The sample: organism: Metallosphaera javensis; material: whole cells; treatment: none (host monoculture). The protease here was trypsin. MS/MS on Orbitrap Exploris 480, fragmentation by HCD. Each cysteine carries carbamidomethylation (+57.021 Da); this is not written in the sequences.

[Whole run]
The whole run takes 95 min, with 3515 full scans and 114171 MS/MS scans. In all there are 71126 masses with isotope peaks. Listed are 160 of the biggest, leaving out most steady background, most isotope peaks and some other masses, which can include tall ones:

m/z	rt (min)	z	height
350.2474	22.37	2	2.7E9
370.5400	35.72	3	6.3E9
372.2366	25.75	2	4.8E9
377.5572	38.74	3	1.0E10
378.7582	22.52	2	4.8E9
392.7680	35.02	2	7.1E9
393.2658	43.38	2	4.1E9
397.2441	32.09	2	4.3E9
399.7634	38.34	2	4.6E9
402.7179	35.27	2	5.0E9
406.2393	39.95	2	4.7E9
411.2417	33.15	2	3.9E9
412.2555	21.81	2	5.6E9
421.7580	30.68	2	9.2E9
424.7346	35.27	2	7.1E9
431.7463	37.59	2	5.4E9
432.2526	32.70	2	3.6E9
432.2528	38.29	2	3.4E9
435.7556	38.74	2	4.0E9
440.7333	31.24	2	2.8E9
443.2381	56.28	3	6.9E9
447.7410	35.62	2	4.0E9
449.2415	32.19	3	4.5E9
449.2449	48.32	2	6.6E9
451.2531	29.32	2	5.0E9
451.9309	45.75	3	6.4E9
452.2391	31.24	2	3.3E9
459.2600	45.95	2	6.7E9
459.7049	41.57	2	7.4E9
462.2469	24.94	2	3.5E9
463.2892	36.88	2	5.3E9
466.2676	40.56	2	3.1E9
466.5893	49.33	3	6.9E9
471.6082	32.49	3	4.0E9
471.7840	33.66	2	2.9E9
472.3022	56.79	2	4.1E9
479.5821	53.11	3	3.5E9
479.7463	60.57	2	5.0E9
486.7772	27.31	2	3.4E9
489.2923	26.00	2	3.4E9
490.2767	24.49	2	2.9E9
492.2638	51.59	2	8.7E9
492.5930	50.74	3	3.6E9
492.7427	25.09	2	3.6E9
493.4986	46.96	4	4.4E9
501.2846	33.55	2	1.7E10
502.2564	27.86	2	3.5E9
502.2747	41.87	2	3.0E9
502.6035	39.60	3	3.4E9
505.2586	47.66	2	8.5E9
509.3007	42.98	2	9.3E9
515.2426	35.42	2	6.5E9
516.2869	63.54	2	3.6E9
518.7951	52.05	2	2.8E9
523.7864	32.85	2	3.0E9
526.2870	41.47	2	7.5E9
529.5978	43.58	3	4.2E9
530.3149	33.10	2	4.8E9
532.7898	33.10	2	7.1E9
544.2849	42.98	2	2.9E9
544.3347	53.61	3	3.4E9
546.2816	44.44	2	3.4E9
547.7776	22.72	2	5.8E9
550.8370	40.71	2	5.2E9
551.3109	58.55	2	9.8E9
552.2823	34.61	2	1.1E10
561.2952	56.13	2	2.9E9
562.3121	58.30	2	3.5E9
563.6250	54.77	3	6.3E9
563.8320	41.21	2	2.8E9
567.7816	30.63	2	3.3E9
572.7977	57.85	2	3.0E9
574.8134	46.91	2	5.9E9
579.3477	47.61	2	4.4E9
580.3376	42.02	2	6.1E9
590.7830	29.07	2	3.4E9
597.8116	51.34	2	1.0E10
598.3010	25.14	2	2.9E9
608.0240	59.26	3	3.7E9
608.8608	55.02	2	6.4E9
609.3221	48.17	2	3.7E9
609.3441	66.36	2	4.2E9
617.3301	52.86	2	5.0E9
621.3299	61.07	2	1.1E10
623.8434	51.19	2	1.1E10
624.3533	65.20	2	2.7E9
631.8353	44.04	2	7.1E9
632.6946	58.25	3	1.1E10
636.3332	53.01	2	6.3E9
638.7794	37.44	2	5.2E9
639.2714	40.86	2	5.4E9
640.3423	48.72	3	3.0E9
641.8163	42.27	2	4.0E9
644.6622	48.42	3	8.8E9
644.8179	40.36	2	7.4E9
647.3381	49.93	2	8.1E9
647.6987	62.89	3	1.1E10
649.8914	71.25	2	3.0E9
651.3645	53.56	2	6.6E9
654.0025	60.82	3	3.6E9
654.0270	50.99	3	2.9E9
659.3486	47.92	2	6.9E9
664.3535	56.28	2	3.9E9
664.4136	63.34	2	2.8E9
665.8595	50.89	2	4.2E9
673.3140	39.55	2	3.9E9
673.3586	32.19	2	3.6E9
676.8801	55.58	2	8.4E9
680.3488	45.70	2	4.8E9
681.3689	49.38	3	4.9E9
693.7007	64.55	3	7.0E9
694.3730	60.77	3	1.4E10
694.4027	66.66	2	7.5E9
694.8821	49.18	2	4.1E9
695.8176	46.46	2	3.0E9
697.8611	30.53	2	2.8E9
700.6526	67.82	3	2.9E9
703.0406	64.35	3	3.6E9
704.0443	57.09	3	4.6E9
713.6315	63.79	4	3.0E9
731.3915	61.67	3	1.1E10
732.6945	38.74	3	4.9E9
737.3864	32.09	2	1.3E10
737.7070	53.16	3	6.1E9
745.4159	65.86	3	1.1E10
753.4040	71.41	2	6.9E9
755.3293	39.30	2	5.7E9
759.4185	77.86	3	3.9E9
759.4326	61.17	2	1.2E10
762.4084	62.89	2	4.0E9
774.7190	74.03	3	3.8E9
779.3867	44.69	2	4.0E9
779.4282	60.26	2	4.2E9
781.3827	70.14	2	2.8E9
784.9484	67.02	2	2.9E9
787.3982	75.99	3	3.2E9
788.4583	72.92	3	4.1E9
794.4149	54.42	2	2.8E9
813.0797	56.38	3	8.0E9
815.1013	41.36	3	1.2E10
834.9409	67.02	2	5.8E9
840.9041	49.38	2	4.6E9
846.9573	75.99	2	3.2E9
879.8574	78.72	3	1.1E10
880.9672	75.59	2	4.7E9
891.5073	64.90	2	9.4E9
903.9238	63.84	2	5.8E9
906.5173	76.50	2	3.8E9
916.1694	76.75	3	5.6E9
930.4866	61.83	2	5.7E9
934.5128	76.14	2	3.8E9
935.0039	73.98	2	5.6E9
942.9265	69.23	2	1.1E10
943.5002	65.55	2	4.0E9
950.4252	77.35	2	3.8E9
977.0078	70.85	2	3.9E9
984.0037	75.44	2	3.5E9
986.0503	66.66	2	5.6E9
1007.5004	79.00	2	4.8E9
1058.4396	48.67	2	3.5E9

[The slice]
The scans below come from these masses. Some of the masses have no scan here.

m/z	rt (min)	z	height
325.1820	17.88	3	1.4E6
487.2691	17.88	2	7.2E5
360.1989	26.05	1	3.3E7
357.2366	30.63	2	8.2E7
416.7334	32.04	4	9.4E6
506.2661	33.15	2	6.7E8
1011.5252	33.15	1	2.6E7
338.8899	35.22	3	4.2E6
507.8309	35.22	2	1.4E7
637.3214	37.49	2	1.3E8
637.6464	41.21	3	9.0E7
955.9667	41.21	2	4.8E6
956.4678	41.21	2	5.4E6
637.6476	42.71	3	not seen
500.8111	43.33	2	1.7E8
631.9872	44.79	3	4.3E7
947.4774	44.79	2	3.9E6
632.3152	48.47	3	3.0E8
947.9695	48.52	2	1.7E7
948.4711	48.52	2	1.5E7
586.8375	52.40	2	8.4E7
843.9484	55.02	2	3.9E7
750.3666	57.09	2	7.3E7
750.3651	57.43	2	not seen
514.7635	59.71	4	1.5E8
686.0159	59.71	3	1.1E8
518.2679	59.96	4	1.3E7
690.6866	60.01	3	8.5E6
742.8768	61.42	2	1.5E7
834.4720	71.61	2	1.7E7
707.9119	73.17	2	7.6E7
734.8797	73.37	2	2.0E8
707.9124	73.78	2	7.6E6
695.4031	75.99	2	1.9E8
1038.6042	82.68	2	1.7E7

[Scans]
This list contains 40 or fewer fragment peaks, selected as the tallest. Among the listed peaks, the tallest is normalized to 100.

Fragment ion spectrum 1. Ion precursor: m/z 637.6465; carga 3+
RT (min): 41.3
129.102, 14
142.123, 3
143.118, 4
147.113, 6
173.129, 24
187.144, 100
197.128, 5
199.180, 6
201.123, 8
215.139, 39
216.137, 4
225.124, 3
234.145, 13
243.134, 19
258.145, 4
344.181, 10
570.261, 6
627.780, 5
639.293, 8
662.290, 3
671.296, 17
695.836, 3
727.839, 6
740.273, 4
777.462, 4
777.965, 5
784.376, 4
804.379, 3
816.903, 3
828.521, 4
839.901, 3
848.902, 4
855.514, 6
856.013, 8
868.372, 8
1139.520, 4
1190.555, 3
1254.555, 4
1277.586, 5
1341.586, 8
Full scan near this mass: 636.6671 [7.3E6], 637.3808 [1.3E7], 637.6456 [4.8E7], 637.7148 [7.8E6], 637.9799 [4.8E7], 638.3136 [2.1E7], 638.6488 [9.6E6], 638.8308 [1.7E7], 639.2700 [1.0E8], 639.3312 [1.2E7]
Peaks accounted for: {"y1-18": 129.102, "y1": 147.113, "int IS-28": 173.129, "a2": 187.144, "b2-18": 197.128, "int IS": 201.123, "b2": 215.139, "y2-18": 216.137, "int IE-18": 225.124, "y2": 234.145, "int IE": 243.134, "int KE": 258.145, "b3": 344.181, "y10(2+)": 570.261, "y11(2+)": 627.780, "y12-64(2+)": 639.293, "y12-18(2+)": 662.290, "y12(2+)": 671.296, "y13-64(2+)": 695.836, "y13(2+)": 727.839, "y6": 740.273, "y14(2+)": 784.376, "y7-64": 804.379, "y15-64(2+)": 816.903, "y15-18(2+)": 839.901, "y15(2+)": 848.902, "y7": 868.372, "y10": 1139.520, "y11-64": 1190.555, "y11": 1254.555, "y12-64": 1277.586, "y12": 1341.586}
Best match: TIELISN(deam)GTIKEDM(ox)DSK (0.99)

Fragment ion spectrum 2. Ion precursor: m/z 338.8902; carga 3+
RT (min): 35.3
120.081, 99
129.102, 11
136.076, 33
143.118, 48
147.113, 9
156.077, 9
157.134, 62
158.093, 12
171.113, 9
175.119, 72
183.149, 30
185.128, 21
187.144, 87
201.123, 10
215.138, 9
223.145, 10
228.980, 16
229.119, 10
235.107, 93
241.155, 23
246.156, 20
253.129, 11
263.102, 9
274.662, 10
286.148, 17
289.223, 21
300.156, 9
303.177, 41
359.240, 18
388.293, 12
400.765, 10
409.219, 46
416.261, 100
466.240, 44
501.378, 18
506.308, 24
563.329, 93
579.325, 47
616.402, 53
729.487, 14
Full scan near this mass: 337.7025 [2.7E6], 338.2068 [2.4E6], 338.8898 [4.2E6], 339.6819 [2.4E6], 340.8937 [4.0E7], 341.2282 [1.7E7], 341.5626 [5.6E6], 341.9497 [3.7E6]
Peaks accounted for: {"y1-18": 129.102, "y1": 147.113, "a2": 187.144, "b2": 215.138, "y2": 289.223, "y3": 388.293, "y7(2+)": 400.765, "y4": 501.378, "y5": 616.402, "y6": 729.487}
Best match: TLALDIVK(me)K (0.70); or TLALDIVKK(me) (0.05); or another sequence or form (0.25)
The peaks do not settle the modification site.

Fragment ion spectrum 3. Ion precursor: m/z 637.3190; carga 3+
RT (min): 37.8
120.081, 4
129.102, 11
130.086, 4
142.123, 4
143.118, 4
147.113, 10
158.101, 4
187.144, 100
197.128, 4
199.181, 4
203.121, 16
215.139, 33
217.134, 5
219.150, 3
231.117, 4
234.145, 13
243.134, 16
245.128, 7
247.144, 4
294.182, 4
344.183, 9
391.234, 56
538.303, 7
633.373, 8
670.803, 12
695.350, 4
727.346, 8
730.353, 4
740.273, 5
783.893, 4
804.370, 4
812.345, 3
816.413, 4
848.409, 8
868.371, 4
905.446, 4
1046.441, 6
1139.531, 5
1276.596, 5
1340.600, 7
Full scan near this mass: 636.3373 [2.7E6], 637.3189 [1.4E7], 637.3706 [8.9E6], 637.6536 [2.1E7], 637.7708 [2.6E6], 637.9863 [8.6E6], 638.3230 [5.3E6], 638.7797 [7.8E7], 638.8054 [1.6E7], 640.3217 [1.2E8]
Against scan 1, the neutral mass is about 0.98 Da lighter. Recurring here: that scan's b2, b3, y1, y2, y6, y7 and y10. Moved by the same mass, divided by the ion's charge: that scan's y12 to 1340.600, y12(2+) to 670.803, y13(2+) to 727.346, y14(2+) to 783.893, y15(2+) to 848.409.
Peaks accounted for: {"y1-18": 129.102, "y1-17": 130.086, "y1": 147.113, "a2": 187.144, "b2-18": 197.128, "b2": 215.139, "y2": 234.145, "int IE": 243.134, "b3": 344.183, "y12(2+)": 670.803, "y13-64(2+)": 695.350, "y13(2+)": 727.346, "y6": 740.273, "y14(2+)": 783.893, "y7-64": 804.370, "y15-64(2+)": 816.413, "y15(2+)": 848.409, "y7": 868.371, "y10": 1139.531, "y12-64": 1276.596, "y12": 1340.600}
Best match: TIELISNGTIKEDM(ox)DSK (0.99)

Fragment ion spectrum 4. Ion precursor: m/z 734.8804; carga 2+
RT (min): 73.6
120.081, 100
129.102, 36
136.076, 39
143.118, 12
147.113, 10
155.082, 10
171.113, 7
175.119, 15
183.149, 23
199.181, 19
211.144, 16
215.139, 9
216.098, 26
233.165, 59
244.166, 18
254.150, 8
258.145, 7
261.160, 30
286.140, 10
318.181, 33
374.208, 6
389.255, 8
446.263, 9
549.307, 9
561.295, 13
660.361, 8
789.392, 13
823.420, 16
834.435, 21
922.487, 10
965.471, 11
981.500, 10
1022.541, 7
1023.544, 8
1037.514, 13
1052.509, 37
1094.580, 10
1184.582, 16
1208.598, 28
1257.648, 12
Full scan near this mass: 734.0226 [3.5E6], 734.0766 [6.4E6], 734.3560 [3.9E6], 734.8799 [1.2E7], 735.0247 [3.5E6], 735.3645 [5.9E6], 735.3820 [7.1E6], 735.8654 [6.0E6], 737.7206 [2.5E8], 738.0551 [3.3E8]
Peaks accounted for: {"imm F": 120.081, "y1-18": 129.102, "int LG-28": 143.118, "y1": 147.113, "int LG": 171.113, "a2": 233.165, "y2": 244.166, "b2": 261.160, "int GDI": 286.140, "b3": 318.181, "y5": 549.307, "y8": 834.435, "y9": 965.471, "y10": 1052.509, "y12": 1208.598}
Best match: FLGVSMGDIFGTPK (0.99)

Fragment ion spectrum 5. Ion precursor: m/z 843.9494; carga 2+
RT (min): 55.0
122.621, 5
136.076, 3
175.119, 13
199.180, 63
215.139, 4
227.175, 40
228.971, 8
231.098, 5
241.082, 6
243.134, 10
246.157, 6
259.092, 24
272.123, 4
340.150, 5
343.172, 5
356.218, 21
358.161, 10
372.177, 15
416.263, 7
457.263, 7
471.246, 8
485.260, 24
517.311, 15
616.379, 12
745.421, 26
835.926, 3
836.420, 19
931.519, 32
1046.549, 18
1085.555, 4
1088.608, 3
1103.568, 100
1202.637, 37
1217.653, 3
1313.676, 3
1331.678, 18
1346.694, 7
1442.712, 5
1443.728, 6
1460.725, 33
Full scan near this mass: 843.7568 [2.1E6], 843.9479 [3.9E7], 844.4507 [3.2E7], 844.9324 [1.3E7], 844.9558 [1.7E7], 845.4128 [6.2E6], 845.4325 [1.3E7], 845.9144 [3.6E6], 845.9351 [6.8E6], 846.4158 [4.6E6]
Peaks accounted for: {"y1": 175.119, "a2": 199.180, "int IE-28": 215.139, "b2": 227.175, "int EE-28": 231.098, "int EE-18": 241.082, "int IE": 243.134, "y2": 246.157, "int EE": 259.092, "int VGD": 272.123, "int EEV-18": 340.150, "b3": 356.218, "int EEV": 358.161, "int IEE": 372.177, "y4": 416.263, "y9-18(2+)": 457.263, "int IEEV": 471.246, "b4": 485.260, "y5": 517.311, "y6": 616.379, "y7": 745.421, "y9": 931.519, "y10": 1046.549, "y11-18": 1085.555, "y11": 1103.568, "y12": 1202.637, "y13-18": 1313.676, "y13": 1331.678, "y14-18": 1442.712, "y14": 1460.725}
Best match: IIEEVGDSVEVTGLAR (0.99)
Probable co-eluting peptide: RADEEGYPEIAGLLR (2+, m/z 844.93): b3 343.172, y10 1088.608, y11 1217.653, y12 1346.694

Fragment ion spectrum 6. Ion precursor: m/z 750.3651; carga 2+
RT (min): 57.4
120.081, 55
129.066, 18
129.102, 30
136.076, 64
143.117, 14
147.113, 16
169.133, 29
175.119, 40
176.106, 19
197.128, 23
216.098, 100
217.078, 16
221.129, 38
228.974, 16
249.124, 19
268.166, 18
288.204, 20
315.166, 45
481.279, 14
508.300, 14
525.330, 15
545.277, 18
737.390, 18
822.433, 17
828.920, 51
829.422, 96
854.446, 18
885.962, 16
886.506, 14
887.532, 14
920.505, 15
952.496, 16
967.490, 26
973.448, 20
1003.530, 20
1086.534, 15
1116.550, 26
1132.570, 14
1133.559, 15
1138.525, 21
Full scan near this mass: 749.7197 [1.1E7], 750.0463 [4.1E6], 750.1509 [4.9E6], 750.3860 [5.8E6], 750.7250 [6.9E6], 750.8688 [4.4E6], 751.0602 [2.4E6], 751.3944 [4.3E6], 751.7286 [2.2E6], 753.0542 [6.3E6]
Peaks accounted for: {"imm F": 120.081, "y1-18": 129.102, "imm Y": 136.076, "y1": 147.113, "a2": 221.129, "b2": 249.124, "y9": 1138.525}
Best match: FTIDYELENEVK (0.90)

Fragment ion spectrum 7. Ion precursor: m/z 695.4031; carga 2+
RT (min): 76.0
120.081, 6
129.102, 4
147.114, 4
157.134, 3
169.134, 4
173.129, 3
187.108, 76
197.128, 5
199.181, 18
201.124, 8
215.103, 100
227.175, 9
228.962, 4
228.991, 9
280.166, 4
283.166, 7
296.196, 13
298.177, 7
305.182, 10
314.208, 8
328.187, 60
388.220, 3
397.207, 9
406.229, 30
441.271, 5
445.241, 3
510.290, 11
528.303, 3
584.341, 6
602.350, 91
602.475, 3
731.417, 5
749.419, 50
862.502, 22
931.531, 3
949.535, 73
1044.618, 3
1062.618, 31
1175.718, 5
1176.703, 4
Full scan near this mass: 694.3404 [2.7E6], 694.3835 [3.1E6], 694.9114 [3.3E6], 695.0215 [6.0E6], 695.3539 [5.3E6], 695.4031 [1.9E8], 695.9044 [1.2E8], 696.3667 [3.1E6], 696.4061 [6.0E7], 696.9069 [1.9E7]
Peaks accounted for: {"imm F": 120.081, "y1-18": 129.102, "y1": 147.114, "int PV-28": 169.134, "int LS-28": 173.129, "a2": 187.108, "int PV": 197.128, "int LL-28": 199.181, "int LS": 201.124, "b2": 215.103, "int LL": 227.175, "int PVT-18": 280.166, "int LLS-18": 296.196, "int PVT": 298.177, "y3": 305.182, "int LLS": 314.208, "b3": 328.187, "y4-18": 388.220, "y4": 406.229, "b4": 441.271, "int SLFP": 445.241, "b5-18": 510.290, "b5": 528.303, "y6-18": 584.341, "y6": 602.350, "y7": 749.419, "y8": 862.502, "y9-18": 931.531, "y9": 949.535, "y10-18": 1044.618, "y10": 1062.618}
Best match: DVLLSLFPVTGTK (0.99)

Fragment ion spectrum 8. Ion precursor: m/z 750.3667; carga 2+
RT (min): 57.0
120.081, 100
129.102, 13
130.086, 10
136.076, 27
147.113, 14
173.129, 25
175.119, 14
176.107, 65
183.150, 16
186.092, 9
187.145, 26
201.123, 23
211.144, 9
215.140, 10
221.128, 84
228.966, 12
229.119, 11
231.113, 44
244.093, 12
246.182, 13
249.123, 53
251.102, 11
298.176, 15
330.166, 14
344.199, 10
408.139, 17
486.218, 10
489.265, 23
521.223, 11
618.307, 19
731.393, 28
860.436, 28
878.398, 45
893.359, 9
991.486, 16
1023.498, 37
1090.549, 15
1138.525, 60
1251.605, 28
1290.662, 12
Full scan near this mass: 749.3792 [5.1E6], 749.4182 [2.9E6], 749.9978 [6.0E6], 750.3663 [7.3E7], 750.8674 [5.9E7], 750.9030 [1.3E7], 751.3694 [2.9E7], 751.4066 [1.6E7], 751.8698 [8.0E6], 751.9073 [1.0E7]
Same precursor as scan 6 and at about the same time. Recurring here: that scan's b2, y1 and y9.
Peaks accounted for: {"imm F": 120.081, "y1-18": 129.102, "y1-17": 130.086, "imm Y": 136.076, "y1": 147.113, "int TI-28": 187.145, "int ID-28": 201.123, "int TI": 215.140, "a2": 221.128, "int ID": 229.119, "b2-18": 231.113, "int EN": 244.093, "y2": 246.182, "b2": 249.123, "int TID": 330.166, "b3-18": 344.199, "int DYE": 408.139, "int ELEN": 486.218, "y4": 489.265, "int IDYE": 521.223, "y5": 618.307, "y6": 731.393, "y7": 860.436, "y8": 1023.498, "y9": 1138.525, "y10": 1251.605}
Best match: FTIDYELENEVK (0.99)

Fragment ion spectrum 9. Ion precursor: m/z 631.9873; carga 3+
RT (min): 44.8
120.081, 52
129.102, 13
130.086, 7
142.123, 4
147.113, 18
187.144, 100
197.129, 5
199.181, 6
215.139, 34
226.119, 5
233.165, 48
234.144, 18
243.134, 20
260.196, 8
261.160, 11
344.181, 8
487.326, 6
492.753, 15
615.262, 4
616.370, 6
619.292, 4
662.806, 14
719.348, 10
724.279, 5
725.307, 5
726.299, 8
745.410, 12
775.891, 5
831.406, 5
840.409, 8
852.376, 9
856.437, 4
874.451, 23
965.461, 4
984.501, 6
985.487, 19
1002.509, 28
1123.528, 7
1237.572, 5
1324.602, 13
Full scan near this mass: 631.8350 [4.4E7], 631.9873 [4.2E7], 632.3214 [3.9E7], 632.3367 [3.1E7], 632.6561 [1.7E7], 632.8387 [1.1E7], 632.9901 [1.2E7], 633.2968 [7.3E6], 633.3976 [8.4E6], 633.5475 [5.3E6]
Compared with scan 3, this peptide measures about 16.00 Da lighter. The peaks in common include scan 3's b2, b3, y1 and y2. Moved by the same mass, divided by the ion's charge: that scan's y6 to 724.279, y7 to 852.376, y10 to 1123.528, y12 to 1324.602, y12(2+) to 662.806.
Peaks accounted for: {"y1-18": 129.102, "y1-17": 130.086, "y1": 147.113, "a2": 187.144, "b2-18": 197.129, "b2": 215.139, "y2": 234.144, "int IE": 243.134, "b3": 344.181, "y11(2+)": 619.292, "y12(2+)": 662.806, "y13(2+)": 719.348, "y6": 724.279, "y14(2+)": 775.891, "y15-18(2+)": 831.406, "y15(2+)": 840.409, "y7": 852.376, "y8": 965.461, "y10": 1123.528, "y11": 1237.572, "y12": 1324.602}
Best match: TIELISNGTIKEDMDSK (0.99)
Probable co-eluting peptide: FLQEEENIIK (2+, m/z 631.83): y2 260.196, b2 261.160, y4 487.326, y5 616.370, y6 745.410, y7 874.451, y8 1002.509

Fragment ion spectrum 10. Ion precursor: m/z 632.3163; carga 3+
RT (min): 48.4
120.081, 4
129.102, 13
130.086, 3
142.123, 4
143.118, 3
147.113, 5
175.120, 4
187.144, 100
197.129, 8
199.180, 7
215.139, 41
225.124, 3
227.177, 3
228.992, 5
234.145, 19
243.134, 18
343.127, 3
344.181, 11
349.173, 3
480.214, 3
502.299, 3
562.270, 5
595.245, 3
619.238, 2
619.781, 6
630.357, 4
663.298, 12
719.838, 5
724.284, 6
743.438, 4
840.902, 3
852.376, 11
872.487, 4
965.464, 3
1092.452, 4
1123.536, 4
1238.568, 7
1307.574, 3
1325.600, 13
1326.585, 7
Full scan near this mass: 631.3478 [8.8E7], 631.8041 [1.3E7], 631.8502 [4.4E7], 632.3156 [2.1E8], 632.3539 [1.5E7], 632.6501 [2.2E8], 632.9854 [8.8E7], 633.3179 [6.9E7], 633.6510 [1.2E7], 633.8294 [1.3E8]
Compared with scan 9, the neutral mass is about 0.99 Da heavier. Shared peaks include scan 9's b2, b3, y1, y2, y6, y7, y8 and y10. Moved by the same mass, divided by the ion's charge: scan 9's y11 to 1238.568, y11(2+) to 619.781, y12 to 1325.600, y12(2+) to 663.298, y13(2+) to 719.838.
Peaks accounted for: {"y1-18": 129.102, "y1-17": 130.086, "y1": 147.113, "a2": 187.144, "b2-18": 197.129, "int LI-28": 199.180, "b2": 215.139, "int IE-18": 225.124, "int LI": 227.177, "y2": 234.145, "int IE": 243.134, "b3": 344.181, "y3": 349.173, "y4": 480.214, "y10(2+)": 562.270, "y5": 595.245, "y11(2+)": 619.781, "y12(2+)": 663.298, "y13(2+)": 719.838, "y6": 724.284, "y15(2+)": 840.902, "y7": 852.376, "y8": 965.464, "y10": 1123.536, "y11": 1238.568, "y12-18": 1307.574, "y12": 1325.600}
Best match: TIELISN(deam)GTIKEDMDSK (0.99)

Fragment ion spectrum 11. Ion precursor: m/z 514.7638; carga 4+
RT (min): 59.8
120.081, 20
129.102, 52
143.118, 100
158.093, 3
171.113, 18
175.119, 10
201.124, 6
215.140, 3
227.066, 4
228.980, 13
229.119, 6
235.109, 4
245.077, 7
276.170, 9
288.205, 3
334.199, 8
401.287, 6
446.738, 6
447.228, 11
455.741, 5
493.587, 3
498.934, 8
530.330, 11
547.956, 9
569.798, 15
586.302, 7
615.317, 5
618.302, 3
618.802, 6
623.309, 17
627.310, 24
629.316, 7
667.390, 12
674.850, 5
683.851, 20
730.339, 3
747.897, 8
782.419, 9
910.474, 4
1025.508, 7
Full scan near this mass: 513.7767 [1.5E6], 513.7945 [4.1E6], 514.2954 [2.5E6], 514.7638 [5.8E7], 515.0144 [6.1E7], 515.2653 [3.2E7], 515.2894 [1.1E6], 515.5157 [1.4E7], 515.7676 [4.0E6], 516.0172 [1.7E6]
Peaks accounted for: {"imm F": 120.081, "a2": 143.118, "y1-17": 158.093, "b2": 171.113, "y1": 175.119, "int ID-28": 201.124, "int ED-18": 227.066, "int ID": 229.119, "int ED": 245.077, "int FK": 276.170, "y2": 288.205, "y5(2+)": 334.199, "y3": 401.287, "y7-18(2+)": 446.738, "y7-17(2+)": 447.228, "y7(2+)": 455.741, "y12(3+)": 498.934, "y4": 530.330, "y13(3+)": 547.956, "y9(2+)": 569.798, "y14(3+)": 586.302, "y10-18(2+)": 618.302, "y10-17(2+)": 618.802, "y10(2+)": 627.310, "y15(3+)": 629.316, "y5": 667.390, "y11-18(2+)": 674.850, "y11(2+)": 683.851, "y12(2+)": 747.897, "y6": 782.419, "y7": 910.474, "y8": 1025.508}
Best match: GLEDFKIDLDQDHELLR (0.99)

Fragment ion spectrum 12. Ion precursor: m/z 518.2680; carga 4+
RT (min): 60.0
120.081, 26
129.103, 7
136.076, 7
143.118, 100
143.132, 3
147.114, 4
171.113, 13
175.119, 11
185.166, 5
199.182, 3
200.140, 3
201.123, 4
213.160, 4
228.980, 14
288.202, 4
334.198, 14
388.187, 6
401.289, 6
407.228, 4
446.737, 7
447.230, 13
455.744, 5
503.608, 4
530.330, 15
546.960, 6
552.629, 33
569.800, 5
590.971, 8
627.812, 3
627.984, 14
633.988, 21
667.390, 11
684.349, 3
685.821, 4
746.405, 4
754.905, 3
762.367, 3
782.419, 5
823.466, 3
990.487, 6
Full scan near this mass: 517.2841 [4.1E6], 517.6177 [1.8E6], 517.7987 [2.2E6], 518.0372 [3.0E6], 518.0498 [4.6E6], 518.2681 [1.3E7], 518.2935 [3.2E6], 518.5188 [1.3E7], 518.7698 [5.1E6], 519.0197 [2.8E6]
Peaks accounted for: {"imm F": 120.081, "a2": 143.118, "b2": 171.113, "y1": 175.119, "y2": 288.202, "y5(2+)": 334.198, "y3": 401.289, "y7-18(2+)": 446.737, "y7-17(2+)": 447.230, "y7(2+)": 455.744, "y12(3+)": 503.608, "y4": 530.330, "y13(3+)": 552.629, "y9(2+)": 569.800, "y14(3+)": 590.971, "y15(3+)": 633.988, "y5": 667.390, "y12-17(2+)": 746.405, "y12(2+)": 754.905, "y6": 782.419}
Best match: GLEDFK(me)IDLDQDHELLR (0.45); or GLEDFKID(me)LDQDHELLR (0.30); or GLED(me)FKIDLDQDHELLR (0.05); or another sequence or form (0.20)
The peaks do not settle the modification site.

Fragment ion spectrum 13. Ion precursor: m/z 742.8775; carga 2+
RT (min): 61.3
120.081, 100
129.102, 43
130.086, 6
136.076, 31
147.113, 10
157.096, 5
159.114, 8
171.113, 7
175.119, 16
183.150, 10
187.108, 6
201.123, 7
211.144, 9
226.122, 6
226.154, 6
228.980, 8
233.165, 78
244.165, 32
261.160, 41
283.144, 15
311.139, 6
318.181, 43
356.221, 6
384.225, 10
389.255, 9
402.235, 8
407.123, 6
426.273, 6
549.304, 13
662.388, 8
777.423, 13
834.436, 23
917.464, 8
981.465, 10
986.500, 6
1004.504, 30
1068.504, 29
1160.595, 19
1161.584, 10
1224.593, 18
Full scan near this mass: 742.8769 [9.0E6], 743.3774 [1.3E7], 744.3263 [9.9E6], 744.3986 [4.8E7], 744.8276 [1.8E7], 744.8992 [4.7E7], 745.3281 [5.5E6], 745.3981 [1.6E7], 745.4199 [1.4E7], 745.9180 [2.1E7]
Compared with scan 4, the neutral mass is about 15.99 Da heavier. The peaks in common include scan 4's b2, b3, y1, y2, y5 and y8. Shifted by that mass: scan 4's y9 to 981.465, y10 to 1068.504, y12 to 1224.593.
Peaks accounted for: {"imm F": 120.081, "y1-18": 129.102, "y1-17": 130.086, "y1": 147.113, "int GV": 157.096, "int VS-28": 159.114, "int LG": 171.113, "int VS": 187.108, "y2-18": 226.154, "a2": 233.165, "y2": 244.165, "b2": 261.160, "b3": 318.181, "y4-18": 384.225, "y4": 402.235, "int SM(ox)GD": 407.123, "y5": 549.304, "y6": 662.388, "y8": 834.436, "y9": 981.465, "y10-64": 1004.504, "y10": 1068.504, "y12-64": 1160.595, "y12": 1224.593}
Best match: FLGVSM(ox)GDIFGTPK (0.99)

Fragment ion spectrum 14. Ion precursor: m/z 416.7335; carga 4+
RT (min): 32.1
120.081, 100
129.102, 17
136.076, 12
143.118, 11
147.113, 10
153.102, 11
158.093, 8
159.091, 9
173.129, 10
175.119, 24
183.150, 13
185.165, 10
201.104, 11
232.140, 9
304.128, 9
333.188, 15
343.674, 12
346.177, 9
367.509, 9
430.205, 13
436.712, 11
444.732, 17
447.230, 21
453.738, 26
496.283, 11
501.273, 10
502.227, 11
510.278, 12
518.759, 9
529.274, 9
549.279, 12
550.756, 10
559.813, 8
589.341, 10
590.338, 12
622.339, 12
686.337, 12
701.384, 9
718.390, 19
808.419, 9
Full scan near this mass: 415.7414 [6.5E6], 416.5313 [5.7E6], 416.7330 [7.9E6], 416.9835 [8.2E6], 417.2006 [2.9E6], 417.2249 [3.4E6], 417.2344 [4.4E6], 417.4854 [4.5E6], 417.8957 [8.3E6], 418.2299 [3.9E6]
Peaks accounted for: {"y1-17": 158.093, "y1": 175.119, "a2": 183.150, "y2": 232.140, "y3": 333.188, "y4-17": 430.205, "b8-18(2+)": 444.732, "y4": 447.230, "b8(2+)": 453.738, "b9-18(2+)": 501.273, "b9(2+)": 510.278, "y5-17": 529.274, "b10(2+)": 559.813, "y13-18(2+)": 718.390}
Best match: PLKDEVHSIVVNTGR (0.99)

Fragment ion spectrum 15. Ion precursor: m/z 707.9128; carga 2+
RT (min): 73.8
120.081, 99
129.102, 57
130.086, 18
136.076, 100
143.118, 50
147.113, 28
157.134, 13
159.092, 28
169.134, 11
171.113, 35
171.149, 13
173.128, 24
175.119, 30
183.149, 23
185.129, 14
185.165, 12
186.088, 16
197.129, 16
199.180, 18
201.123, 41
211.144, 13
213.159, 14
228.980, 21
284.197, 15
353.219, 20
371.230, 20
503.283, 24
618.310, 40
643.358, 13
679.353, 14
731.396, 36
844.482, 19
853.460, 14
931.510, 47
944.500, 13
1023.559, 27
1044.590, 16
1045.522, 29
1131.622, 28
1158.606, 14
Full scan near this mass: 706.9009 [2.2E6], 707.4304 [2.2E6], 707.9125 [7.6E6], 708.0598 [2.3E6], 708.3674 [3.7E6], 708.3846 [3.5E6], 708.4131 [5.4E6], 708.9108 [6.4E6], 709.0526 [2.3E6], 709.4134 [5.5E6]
Peaks accounted for: no ion series assigned
Best match: no reliable match

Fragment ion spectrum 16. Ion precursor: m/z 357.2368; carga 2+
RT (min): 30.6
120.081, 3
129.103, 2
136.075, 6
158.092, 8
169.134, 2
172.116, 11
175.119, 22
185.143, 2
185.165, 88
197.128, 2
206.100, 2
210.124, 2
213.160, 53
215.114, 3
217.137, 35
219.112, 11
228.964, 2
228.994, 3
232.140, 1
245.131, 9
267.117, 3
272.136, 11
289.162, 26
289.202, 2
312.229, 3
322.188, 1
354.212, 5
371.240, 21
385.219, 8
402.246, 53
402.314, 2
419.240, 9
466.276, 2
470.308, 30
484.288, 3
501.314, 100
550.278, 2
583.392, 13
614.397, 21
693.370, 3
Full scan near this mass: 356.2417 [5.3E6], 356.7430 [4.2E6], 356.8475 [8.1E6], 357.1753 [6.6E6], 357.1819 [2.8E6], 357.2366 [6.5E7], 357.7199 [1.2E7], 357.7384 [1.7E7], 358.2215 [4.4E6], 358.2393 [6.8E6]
Peaks accounted for: {"y1-17": 158.092, "y1": 175.119, "a2": 185.165, "b2": 213.160, "y2-17": 215.114, "y2": 232.140, "y3-17": 272.136, "y3": 289.162, "b3": 312.229, "y4-17": 385.219, "y4": 402.246, "y5-17": 484.288, "y5": 501.314, "y6": 614.397}
Best match: VLVLGGR (0.99)

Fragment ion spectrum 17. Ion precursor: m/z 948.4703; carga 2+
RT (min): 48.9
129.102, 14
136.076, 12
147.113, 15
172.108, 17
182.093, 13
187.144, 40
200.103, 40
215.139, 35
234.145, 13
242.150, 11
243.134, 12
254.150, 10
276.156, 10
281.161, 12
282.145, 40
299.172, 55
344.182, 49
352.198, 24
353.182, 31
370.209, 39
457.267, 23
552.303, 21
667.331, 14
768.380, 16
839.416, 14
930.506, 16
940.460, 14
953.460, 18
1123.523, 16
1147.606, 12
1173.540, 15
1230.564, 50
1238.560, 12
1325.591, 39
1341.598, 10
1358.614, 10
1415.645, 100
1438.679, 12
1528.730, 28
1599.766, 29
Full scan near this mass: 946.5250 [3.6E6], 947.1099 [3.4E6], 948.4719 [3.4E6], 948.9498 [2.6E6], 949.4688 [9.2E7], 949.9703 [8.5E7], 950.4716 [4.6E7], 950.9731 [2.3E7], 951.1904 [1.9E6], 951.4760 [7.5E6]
Peaks accounted for: {"y1-18": 129.102, "y1": 147.113, "a2": 187.144, "b2": 215.139, "y2": 234.145, "b3": 344.182, "b4": 457.267, "y10": 1123.523, "y11": 1238.560, "y12": 1325.591, "y13": 1438.679}
Best match: TIELISN(deam)GTIKEDMDSK with an M+1 precursor (0.70); or another sequence or form (0.30)

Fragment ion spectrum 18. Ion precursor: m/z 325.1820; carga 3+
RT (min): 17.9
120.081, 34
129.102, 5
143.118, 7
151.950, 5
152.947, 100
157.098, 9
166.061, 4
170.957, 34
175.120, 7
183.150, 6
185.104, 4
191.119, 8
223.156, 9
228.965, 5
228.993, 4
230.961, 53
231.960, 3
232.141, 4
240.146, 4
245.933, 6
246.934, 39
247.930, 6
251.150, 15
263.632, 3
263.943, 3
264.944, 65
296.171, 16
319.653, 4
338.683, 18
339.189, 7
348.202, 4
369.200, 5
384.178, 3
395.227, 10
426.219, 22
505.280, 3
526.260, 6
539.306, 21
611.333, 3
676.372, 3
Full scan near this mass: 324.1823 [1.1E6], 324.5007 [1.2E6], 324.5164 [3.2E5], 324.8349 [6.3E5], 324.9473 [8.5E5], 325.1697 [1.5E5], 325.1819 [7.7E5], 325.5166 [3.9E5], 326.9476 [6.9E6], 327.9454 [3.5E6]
Peaks accounted for: {"a2": 157.098, "y1": 175.120, "y3(2+)": 185.104, "y2": 232.141, "y8(3+)": 296.171, "y6(2+)": 338.683, "y3": 369.200, "y7(2+)": 395.227, "y4": 426.219, "y5": 539.306, "y6": 676.372}
Best match: SPLHIGHGR (0.99)

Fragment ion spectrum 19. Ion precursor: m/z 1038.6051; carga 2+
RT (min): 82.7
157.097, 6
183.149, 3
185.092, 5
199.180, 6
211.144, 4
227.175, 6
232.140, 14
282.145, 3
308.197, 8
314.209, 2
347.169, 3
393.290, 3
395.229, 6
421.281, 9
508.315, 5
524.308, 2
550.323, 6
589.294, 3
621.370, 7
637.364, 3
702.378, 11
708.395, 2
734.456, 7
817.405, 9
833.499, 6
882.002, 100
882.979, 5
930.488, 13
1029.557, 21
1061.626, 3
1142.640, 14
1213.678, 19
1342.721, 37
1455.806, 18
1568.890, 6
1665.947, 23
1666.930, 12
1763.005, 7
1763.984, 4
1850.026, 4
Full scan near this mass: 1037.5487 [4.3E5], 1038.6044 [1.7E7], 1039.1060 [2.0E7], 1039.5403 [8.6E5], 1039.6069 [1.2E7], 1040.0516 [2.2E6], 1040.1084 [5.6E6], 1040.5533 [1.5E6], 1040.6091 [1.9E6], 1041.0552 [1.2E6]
Peaks accounted for: {"int SP-28": 157.097, "int PL-28": 183.149, "int SP": 185.092, "a2": 199.180, "int PL": 211.144, "b2": 227.175, "y2": 232.140, "int SPP": 282.145, "int PPL": 308.197, "b3": 314.209, "y3": 347.169, "int LSPP": 395.229, "int PPLI": 421.281, "b5": 508.315, "int PLIEA": 524.308, "int PPLIE": 550.323, "y5": 589.294, "y6": 702.378, "y7": 817.405, "y16(2+)": 882.002, "y8": 930.488, "y9": 1029.557, "y10": 1142.640, "y11": 1213.678, "y12": 1342.721, "y13": 1455.806, "y14": 1568.890, "y15": 1665.947, "y16": 1763.005, "y17": 1850.026}
Best match: LLSPPLIEAIVLDILEDGR (0.99)

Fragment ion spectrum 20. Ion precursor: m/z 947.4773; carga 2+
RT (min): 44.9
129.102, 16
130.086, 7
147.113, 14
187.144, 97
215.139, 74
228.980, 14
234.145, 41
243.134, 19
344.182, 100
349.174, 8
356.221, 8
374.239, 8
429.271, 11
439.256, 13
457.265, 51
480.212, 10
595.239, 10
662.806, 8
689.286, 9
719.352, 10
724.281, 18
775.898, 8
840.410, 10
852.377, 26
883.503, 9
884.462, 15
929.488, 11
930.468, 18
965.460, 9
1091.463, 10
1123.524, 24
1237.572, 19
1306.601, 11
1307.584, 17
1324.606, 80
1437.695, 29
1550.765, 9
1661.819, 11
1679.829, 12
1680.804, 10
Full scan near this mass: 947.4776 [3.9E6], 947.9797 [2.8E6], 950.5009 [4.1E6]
The same neutral mass as scan 9, in a different charge state and at about the same time. The peaks in common include scan 9's y7, y8, y10, y11, y12, y12(2+), y13(2+) and y15(2+).
Peaks accounted for: {"y1-18": 129.102, "y1-17": 130.086, "y1": 147.113, "a2": 187.144, "b2": 215.139, "y2": 234.145, "int IE": 243.134, "b3": 344.182, "y3": 349.174, "a4": 429.271, "b4-18": 439.256, "b4": 457.265, "y4": 480.212, "y5": 595.239, "y12(2+)": 662.806, "y13(2+)": 719.352, "y6": 724.281, "y15(2+)": 840.410, "y7": 852.377, "b9": 929.488, "y8": 965.460, "y10": 1123.524, "y11": 1237.572, "y12-18": 1306.601, "y12-17": 1307.584, "y12": 1324.606, "y13": 1437.695, "y14": 1550.765, "y15-18": 1661.819, "y15": 1679.829}
Best match: TIELISNGTIKEDMDSK (0.99)

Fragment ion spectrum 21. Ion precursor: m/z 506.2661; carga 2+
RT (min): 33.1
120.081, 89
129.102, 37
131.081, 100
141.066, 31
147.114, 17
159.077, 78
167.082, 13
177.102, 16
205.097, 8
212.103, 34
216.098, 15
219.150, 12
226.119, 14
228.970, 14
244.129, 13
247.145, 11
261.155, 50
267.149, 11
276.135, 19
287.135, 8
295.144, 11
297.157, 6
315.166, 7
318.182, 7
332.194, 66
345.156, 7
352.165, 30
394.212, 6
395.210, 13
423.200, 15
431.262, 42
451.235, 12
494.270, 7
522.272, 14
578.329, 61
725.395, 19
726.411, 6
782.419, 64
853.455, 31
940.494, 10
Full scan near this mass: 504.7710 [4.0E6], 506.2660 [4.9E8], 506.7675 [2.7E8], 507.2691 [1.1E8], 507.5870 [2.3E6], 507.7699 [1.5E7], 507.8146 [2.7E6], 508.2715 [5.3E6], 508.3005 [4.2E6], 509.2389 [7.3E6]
Peaks accounted for: {"imm F": 120.081, "y1-18": 129.102, "a2": 131.081, "b2-18": 141.066, "y1": 147.114, "b2": 159.077, "int GF-28": 177.102, "int GF": 205.097, "b3-18": 212.103, "int SAG": 216.098, "int FV-28": 219.150, "y2-17": 244.129, "int FV": 247.145, "y2": 261.155, "int FF-28": 267.149, "int AGF": 276.135, "b4": 287.135, "int FF": 295.144, "y3-17": 315.166, "int FVA": 318.182, "y3": 332.194, "int GFF": 352.165, "int FFV": 394.212, "int AGFF": 423.200, "y4": 431.262, "int GFFV": 451.235, "y5": 578.329, "y6": 725.395, "y7": 782.419, "y8": 853.455, "y9": 940.494}
Best match: ASAGFFVANK (0.99)

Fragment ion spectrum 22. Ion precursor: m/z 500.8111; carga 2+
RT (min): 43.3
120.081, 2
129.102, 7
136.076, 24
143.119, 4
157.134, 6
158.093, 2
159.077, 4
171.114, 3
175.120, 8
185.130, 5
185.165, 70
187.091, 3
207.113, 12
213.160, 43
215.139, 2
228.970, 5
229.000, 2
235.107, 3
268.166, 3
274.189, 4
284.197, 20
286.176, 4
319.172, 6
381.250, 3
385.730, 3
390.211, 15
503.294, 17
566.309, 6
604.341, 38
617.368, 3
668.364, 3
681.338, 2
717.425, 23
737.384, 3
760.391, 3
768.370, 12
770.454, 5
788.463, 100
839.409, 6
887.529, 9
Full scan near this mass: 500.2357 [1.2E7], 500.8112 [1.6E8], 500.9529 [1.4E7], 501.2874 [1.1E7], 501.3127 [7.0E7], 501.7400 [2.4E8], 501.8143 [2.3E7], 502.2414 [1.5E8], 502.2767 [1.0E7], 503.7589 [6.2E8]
Peaks accounted for: {"int VA-28": 143.119, "int AL-28": 157.134, "y1-17": 158.093, "int VA": 171.114, "y1": 175.120, "int AL": 185.130, "a2": 185.165, "b2": 213.160, "int LT": 215.139, "int ALT-18": 268.166, "b3": 284.197, "int ALT": 286.176, "y3": 319.172, "y8-18(2+)": 385.730, "y4": 390.211, "y5": 503.294, "y6": 604.341, "y7": 717.425, "y8-18": 770.454, "y8": 788.463, "y9": 887.529}
Best match: LVALTLAGSR (0.99)

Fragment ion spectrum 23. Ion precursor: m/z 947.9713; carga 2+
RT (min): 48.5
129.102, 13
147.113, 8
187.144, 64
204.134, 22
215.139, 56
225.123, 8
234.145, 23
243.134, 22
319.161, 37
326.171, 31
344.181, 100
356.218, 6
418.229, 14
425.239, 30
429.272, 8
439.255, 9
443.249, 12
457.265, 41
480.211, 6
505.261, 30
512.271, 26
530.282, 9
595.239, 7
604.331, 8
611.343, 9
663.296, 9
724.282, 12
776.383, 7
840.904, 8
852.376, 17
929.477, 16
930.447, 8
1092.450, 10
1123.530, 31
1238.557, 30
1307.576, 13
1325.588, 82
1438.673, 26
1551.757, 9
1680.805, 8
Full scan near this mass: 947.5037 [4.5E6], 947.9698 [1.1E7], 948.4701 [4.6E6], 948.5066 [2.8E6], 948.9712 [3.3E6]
Same neutral mass as scan 10, in a different charge state and at about the same time. The peaks in common include that scan's y5, y6, y7, y10, y11, y12, y12(2+) and y15(2+).
Peaks accounted for: {"y1-18": 129.102, "y1": 147.113, "a2": 187.144, "b2": 215.139, "int IE-18": 225.123, "y2": 234.145, "int IE": 243.134, "b3-18": 326.171, "b3": 344.181, "int IEL": 356.218, "a4": 429.272, "b4-18": 439.255, "int ELIS": 443.249, "b4": 457.265, "y4": 480.211, "y5": 595.239, "y12(2+)": 663.296, "y6": 724.282, "y14(2+)": 776.383, "y15(2+)": 840.904, "y7": 852.376, "y10": 1123.530, "y11": 1238.557, "y12-18": 1307.576, "y12": 1325.588, "y13": 1438.673, "y14": 1551.757, "y15": 1680.805}
Best match: TIELISN(deam)GTIKEDMDSK (0.99)

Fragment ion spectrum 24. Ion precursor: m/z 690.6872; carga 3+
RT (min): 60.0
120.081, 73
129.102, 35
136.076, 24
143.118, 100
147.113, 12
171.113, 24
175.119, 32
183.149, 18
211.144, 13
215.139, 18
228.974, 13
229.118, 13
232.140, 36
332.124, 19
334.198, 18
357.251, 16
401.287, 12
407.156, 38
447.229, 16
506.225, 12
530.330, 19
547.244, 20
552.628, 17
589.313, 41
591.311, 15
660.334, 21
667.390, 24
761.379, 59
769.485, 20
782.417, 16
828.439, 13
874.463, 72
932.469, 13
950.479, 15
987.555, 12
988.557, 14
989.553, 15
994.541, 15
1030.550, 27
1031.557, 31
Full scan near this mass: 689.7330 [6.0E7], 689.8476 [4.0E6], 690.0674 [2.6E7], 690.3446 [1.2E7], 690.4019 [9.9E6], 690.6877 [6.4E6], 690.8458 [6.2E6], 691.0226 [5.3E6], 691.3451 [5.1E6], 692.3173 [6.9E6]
Peaks accounted for: {"imm F": 120.081, "a2": 143.118, "b2": 171.113, "y1": 175.119, "y5(2+)": 334.198, "y3": 401.287, "y7-17(2+)": 447.229, "y4": 530.330, "y5": 667.390, "y6": 782.417, "y13(2+)": 828.439, "b8": 932.469, "y15(2+)": 950.479}
Best match: GLEDFK(me)IDLDQDHELLR (0.50); or GLEDFKID(me)LDQDHELLR (0.30); or another sequence or form (0.20)
The peaks do not settle the modification site.

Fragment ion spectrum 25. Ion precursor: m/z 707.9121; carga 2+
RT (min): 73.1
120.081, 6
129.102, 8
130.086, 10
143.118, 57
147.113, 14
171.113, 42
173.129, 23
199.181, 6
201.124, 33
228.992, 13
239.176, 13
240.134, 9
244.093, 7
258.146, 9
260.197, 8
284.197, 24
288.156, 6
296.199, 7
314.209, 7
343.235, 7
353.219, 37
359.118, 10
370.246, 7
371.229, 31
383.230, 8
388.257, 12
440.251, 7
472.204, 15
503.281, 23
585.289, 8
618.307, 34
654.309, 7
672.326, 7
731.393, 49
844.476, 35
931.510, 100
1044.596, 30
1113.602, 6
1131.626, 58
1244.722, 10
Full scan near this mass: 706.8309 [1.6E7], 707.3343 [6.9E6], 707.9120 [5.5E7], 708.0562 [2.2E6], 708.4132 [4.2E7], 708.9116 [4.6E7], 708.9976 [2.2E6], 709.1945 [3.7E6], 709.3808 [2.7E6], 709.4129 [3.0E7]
Peaks accounted for: no ion series assigned
Best match: no confident match

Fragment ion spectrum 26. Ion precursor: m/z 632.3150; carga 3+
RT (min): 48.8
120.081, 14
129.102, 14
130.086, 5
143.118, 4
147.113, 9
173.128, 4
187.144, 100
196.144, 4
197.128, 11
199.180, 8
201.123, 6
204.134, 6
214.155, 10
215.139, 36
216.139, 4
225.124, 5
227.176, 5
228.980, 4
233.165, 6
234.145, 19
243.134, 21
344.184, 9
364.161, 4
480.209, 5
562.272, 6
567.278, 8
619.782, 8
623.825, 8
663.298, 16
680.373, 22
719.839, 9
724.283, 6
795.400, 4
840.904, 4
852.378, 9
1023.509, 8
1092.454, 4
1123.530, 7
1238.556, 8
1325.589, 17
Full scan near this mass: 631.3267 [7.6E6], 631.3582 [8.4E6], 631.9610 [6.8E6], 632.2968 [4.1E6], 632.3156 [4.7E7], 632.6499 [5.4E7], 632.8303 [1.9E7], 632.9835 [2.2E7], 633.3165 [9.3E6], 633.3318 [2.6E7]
Same precursor as scan 10 and at about the same time. The peaks in common include scan 10's y10, y10(2+), y11, y11(2+), y12, y12(2+), y13(2+) and y15(2+).
Peaks accounted for: {"y1-18": 129.102, "y1-17": 130.086, "y1": 147.113, "int IS-28": 173.128, "a2": 187.144, "b2-18": 197.128, "int LI-28": 199.180, "int IS": 201.123, "b2": 215.139, "int IE-18": 225.124, "int LI": 227.176, "y2": 234.145, "int IE": 243.134, "b3": 344.184, "y4": 480.209, "y10(2+)": 562.272, "y11(2+)": 619.782, "y12(2+)": 663.298, "y13(2+)": 719.839, "y6": 724.283, "y15(2+)": 840.904, "y7": 852.378, "y10": 1123.530, "y11": 1238.556, "y12": 1325.589}
Best match: TIELISN(deam)GTIKEDMDSK (0.99)

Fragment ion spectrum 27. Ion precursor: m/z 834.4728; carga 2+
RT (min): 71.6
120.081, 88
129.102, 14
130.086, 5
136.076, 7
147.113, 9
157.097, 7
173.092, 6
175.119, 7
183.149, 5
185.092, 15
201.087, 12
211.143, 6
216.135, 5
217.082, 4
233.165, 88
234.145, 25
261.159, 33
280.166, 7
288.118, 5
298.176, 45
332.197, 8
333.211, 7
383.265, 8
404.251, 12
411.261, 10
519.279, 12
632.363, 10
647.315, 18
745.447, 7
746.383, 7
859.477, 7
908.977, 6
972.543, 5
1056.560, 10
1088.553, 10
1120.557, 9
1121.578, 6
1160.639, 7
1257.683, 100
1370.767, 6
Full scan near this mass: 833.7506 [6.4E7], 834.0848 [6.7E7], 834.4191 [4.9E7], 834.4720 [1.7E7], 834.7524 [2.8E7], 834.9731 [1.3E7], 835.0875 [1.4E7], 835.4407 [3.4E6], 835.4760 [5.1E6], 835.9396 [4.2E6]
Peaks accounted for: {"imm Y": 136.076, "a2": 157.097, "y1": 175.119, "b2": 185.092, "b3-18": 280.166, "b3": 298.176, "a4": 383.265, "b4": 411.261, "y5": 647.315, "y6": 746.383, "y7": 859.477, "y8": 972.543, "y10": 1160.639, "y11": 1257.683, "y12": 1370.767}
Best match: SPLLPSTLLVPYPDR (0.99)

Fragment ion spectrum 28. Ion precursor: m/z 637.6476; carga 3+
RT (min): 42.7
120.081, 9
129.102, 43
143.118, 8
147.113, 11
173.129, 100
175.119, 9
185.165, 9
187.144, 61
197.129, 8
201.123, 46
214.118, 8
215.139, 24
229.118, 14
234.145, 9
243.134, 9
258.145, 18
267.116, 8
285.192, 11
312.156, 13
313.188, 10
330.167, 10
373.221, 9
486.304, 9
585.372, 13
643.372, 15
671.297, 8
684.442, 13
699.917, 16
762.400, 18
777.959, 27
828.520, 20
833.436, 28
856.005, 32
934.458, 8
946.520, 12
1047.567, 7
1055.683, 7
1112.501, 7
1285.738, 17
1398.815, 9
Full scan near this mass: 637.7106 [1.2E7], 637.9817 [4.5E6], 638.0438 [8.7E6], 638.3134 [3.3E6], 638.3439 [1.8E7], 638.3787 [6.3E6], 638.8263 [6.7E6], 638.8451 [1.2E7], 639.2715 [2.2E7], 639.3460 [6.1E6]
The same precursor as scan 1. Shared peaks include scan 1's b2, y1, y2 and y12(2+).
Peaks accounted for: {"y1-18": 129.102, "y1": 147.113, "a2": 187.144, "b2-18": 197.129, "b2": 215.139, "y2": 234.145, "y12(2+)": 671.297}
Best match: TIELISN(deam)GTIKEDM(ox)DSK (0.65); or another sequence or form (0.35)

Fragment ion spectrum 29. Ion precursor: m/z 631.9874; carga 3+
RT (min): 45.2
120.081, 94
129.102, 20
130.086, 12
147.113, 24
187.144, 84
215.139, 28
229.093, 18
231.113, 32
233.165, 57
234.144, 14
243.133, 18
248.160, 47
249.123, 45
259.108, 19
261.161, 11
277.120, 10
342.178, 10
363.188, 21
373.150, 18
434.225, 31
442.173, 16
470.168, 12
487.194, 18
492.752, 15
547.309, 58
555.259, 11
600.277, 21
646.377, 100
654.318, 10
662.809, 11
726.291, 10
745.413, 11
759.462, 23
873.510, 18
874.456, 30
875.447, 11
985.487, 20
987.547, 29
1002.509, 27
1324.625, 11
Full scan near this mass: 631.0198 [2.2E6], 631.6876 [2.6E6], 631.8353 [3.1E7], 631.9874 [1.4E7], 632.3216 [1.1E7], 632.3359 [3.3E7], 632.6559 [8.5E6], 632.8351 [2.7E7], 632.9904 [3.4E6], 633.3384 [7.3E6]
Same precursor as scan 9 and at about the same time. Shared peaks include scan 9's b2, y1, y2, y12 and y12(2+).
Peaks accounted for: {"y1-18": 129.102, "y1-17": 130.086, "y1": 147.113, "a2": 187.144, "b2": 215.139, "y2": 234.144, "y12(2+)": 662.809, "y12": 1324.625}
Best match: TIELISNGTIKEDMDSK (0.90)
Probable co-eluting peptide: EFNNIVLADTK (2+, m/z 632.33): y2 248.160, b2 277.120, y3 363.188, y4 434.225, y5 547.309, y6 646.377, y7 759.462, y8 873.510, y9 987.547

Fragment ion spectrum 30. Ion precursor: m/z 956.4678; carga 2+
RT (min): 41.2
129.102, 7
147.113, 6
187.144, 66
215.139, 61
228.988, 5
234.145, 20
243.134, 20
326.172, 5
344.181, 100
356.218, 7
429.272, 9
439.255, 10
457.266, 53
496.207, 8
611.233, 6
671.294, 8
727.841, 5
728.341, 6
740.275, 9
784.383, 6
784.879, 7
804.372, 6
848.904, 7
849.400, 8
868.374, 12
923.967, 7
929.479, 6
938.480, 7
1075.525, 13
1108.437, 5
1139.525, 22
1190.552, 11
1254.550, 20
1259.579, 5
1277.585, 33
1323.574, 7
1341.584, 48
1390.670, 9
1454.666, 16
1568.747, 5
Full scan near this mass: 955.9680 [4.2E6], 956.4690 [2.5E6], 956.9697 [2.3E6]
Peaks accounted for: {"y1-18": 129.102, "y1": 147.113, "a2": 187.144, "b2": 215.139, "y2": 234.145, "int IE": 243.134, "b3-18": 326.172, "b3": 344.181, "int IEL": 356.218, "a4": 429.272, "b4-18": 439.255, "b4": 457.266, "y4": 496.207, "y5": 611.233, "y12(2+)": 671.294, "y13(2+)": 727.841, "y13(2+) M+1": 728.341, "y6": 740.275, "y14(2+)": 784.383, "y14(2+) M+1": 784.879, "y7-64": 804.372, "y15(2+)": 848.904, "y15(2+) M+1": 849.400, "y7": 868.374, "precursor-64(2+)": 923.967, "y10-64": 1075.525, "y10": 1139.525, "y11-64": 1190.552, "y11": 1254.550, "y12-64": 1277.585, "y12-18": 1323.574, "y12": 1341.584, "y13-64": 1390.670, "y13": 1454.666}
Best match: TIELISN(deam)GTIKEDM(ox)DSK with an M+1 precursor (0.90)

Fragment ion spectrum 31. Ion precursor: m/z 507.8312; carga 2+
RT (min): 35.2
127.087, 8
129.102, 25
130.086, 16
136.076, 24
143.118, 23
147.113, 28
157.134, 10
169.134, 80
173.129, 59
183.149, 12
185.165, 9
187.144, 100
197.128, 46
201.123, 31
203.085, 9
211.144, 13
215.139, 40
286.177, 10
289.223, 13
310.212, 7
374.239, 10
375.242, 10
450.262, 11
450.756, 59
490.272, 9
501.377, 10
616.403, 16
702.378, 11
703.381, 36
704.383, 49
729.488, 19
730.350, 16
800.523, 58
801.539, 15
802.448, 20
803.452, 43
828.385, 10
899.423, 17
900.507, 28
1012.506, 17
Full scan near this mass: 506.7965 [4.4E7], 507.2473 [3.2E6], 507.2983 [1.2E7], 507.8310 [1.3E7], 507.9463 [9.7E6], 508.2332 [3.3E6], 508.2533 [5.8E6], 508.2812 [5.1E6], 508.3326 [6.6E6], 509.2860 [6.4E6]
Peaks accounted for: {"y1-18": 129.102, "y1-17": 130.086, "y1": 147.113, "a2": 187.144, "b2-18": 197.128, "b2": 215.139, "b3": 286.177, "y2": 289.223, "y4": 501.377, "y5": 616.403, "y6": 729.488, "y7": 800.523}
Best match: TLALDIVK(me)K (0.90)

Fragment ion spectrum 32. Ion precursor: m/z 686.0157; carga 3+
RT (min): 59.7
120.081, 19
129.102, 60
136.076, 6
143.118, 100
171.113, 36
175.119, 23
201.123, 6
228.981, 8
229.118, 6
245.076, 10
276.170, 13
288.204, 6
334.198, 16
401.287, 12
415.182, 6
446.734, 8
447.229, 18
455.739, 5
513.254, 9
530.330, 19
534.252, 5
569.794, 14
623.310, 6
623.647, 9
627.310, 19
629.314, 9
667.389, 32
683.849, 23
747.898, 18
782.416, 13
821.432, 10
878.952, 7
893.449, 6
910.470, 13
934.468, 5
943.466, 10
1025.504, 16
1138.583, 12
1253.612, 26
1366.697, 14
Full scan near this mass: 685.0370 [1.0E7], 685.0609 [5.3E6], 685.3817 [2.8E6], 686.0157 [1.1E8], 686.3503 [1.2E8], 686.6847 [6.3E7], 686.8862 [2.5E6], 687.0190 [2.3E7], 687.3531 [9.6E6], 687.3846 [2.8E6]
The same neutral mass as scan 11, at another charge and at about the same time. The peaks in common include that scan's y7, y7(2+), y8, y9(2+), y10(2+), y11(2+), y12(2+) and y15(3+).
Peaks accounted for: {"imm F": 120.081, "a2": 143.118, "b2": 171.113, "y1": 175.119, "int ID-28": 201.123, "int ID": 229.118, "int ED": 245.076, "int FK": 276.170, "y2": 288.204, "y5(2+)": 334.198, "y3": 401.287, "b4": 415.182, "y7-18(2+)": 446.734, "y7-17(2+)": 447.229, "y7(2+)": 455.739, "y8(2+)": 513.254, "y4": 530.330, "y9(2+)": 569.794, "y10(2+)": 627.310, "y15(3+)": 629.314, "y5": 667.389, "y11(2+)": 683.849, "y12(2+)": 747.898, "y6": 782.416, "y13(2+)": 821.432, "y14(2+)": 878.952, "y7-17": 893.449, "y7": 910.470, "y15-18(2+)": 934.468, "y15(2+)": 943.466, "y8": 1025.504, "y9": 1138.583, "y10": 1253.612, "y11": 1366.697}
Best match: GLEDFKIDLDQDHELLR (0.99)

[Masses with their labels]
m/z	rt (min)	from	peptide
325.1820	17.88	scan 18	SPLHIGHGR
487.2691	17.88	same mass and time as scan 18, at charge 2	SPLHIGHGR
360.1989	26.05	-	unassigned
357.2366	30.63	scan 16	VLVLGGR
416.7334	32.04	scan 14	PLKDEVHSIVVNTGR
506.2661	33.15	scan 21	ASAGFFVANK
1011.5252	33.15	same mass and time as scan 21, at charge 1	ASAGFFVANK
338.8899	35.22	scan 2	TLALDIVK(me)K (uncertain)
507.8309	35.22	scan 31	TLALDIVK(me)K
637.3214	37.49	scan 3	TIELISNGTIKEDM(ox)DSK
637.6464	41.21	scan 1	TIELISN(deam)GTIKEDM(ox)DSK
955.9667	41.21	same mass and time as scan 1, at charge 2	TIELISN(deam)GTIKEDM(ox)DSK
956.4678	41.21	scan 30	TIELISN(deam)GTIKEDM(ox)DSK with an M+1 precursor
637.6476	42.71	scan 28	TIELISN(deam)GTIKEDM(ox)DSK (uncertain)
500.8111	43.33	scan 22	LVALTLAGSR
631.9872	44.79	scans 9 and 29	TIELISNGTIKEDMDSK
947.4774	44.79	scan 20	TIELISNGTIKEDMDSK
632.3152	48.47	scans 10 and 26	TIELISN(deam)GTIKEDMDSK
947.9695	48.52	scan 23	TIELISN(deam)GTIKEDMDSK
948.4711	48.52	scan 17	TIELISN(deam)GTIKEDMDSK with an M+1 precursor (uncertain)
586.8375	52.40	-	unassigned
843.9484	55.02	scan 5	IIEEVGDSVEVTGLAR
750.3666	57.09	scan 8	FTIDYELENEVK
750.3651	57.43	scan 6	FTIDYELENEVK
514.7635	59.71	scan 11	GLEDFKIDLDQDHELLR
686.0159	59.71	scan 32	GLEDFKIDLDQDHELLR
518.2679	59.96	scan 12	GLEDFK(me)IDLDQDHELLR (site uncertain)
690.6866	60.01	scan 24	GLEDFK(me)IDLDQDHELLR (only a guess)
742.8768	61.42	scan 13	FLGVSM(ox)GDIFGTPK
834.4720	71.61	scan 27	SPLLPSTLLVPYPDR
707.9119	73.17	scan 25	unassigned
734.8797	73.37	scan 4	FLGVSMGDIFGTPK
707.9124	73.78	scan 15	unassigned
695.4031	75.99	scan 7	DVLLSLFPVTGTK
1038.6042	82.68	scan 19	LLSPPLIEAIVLDILEDGR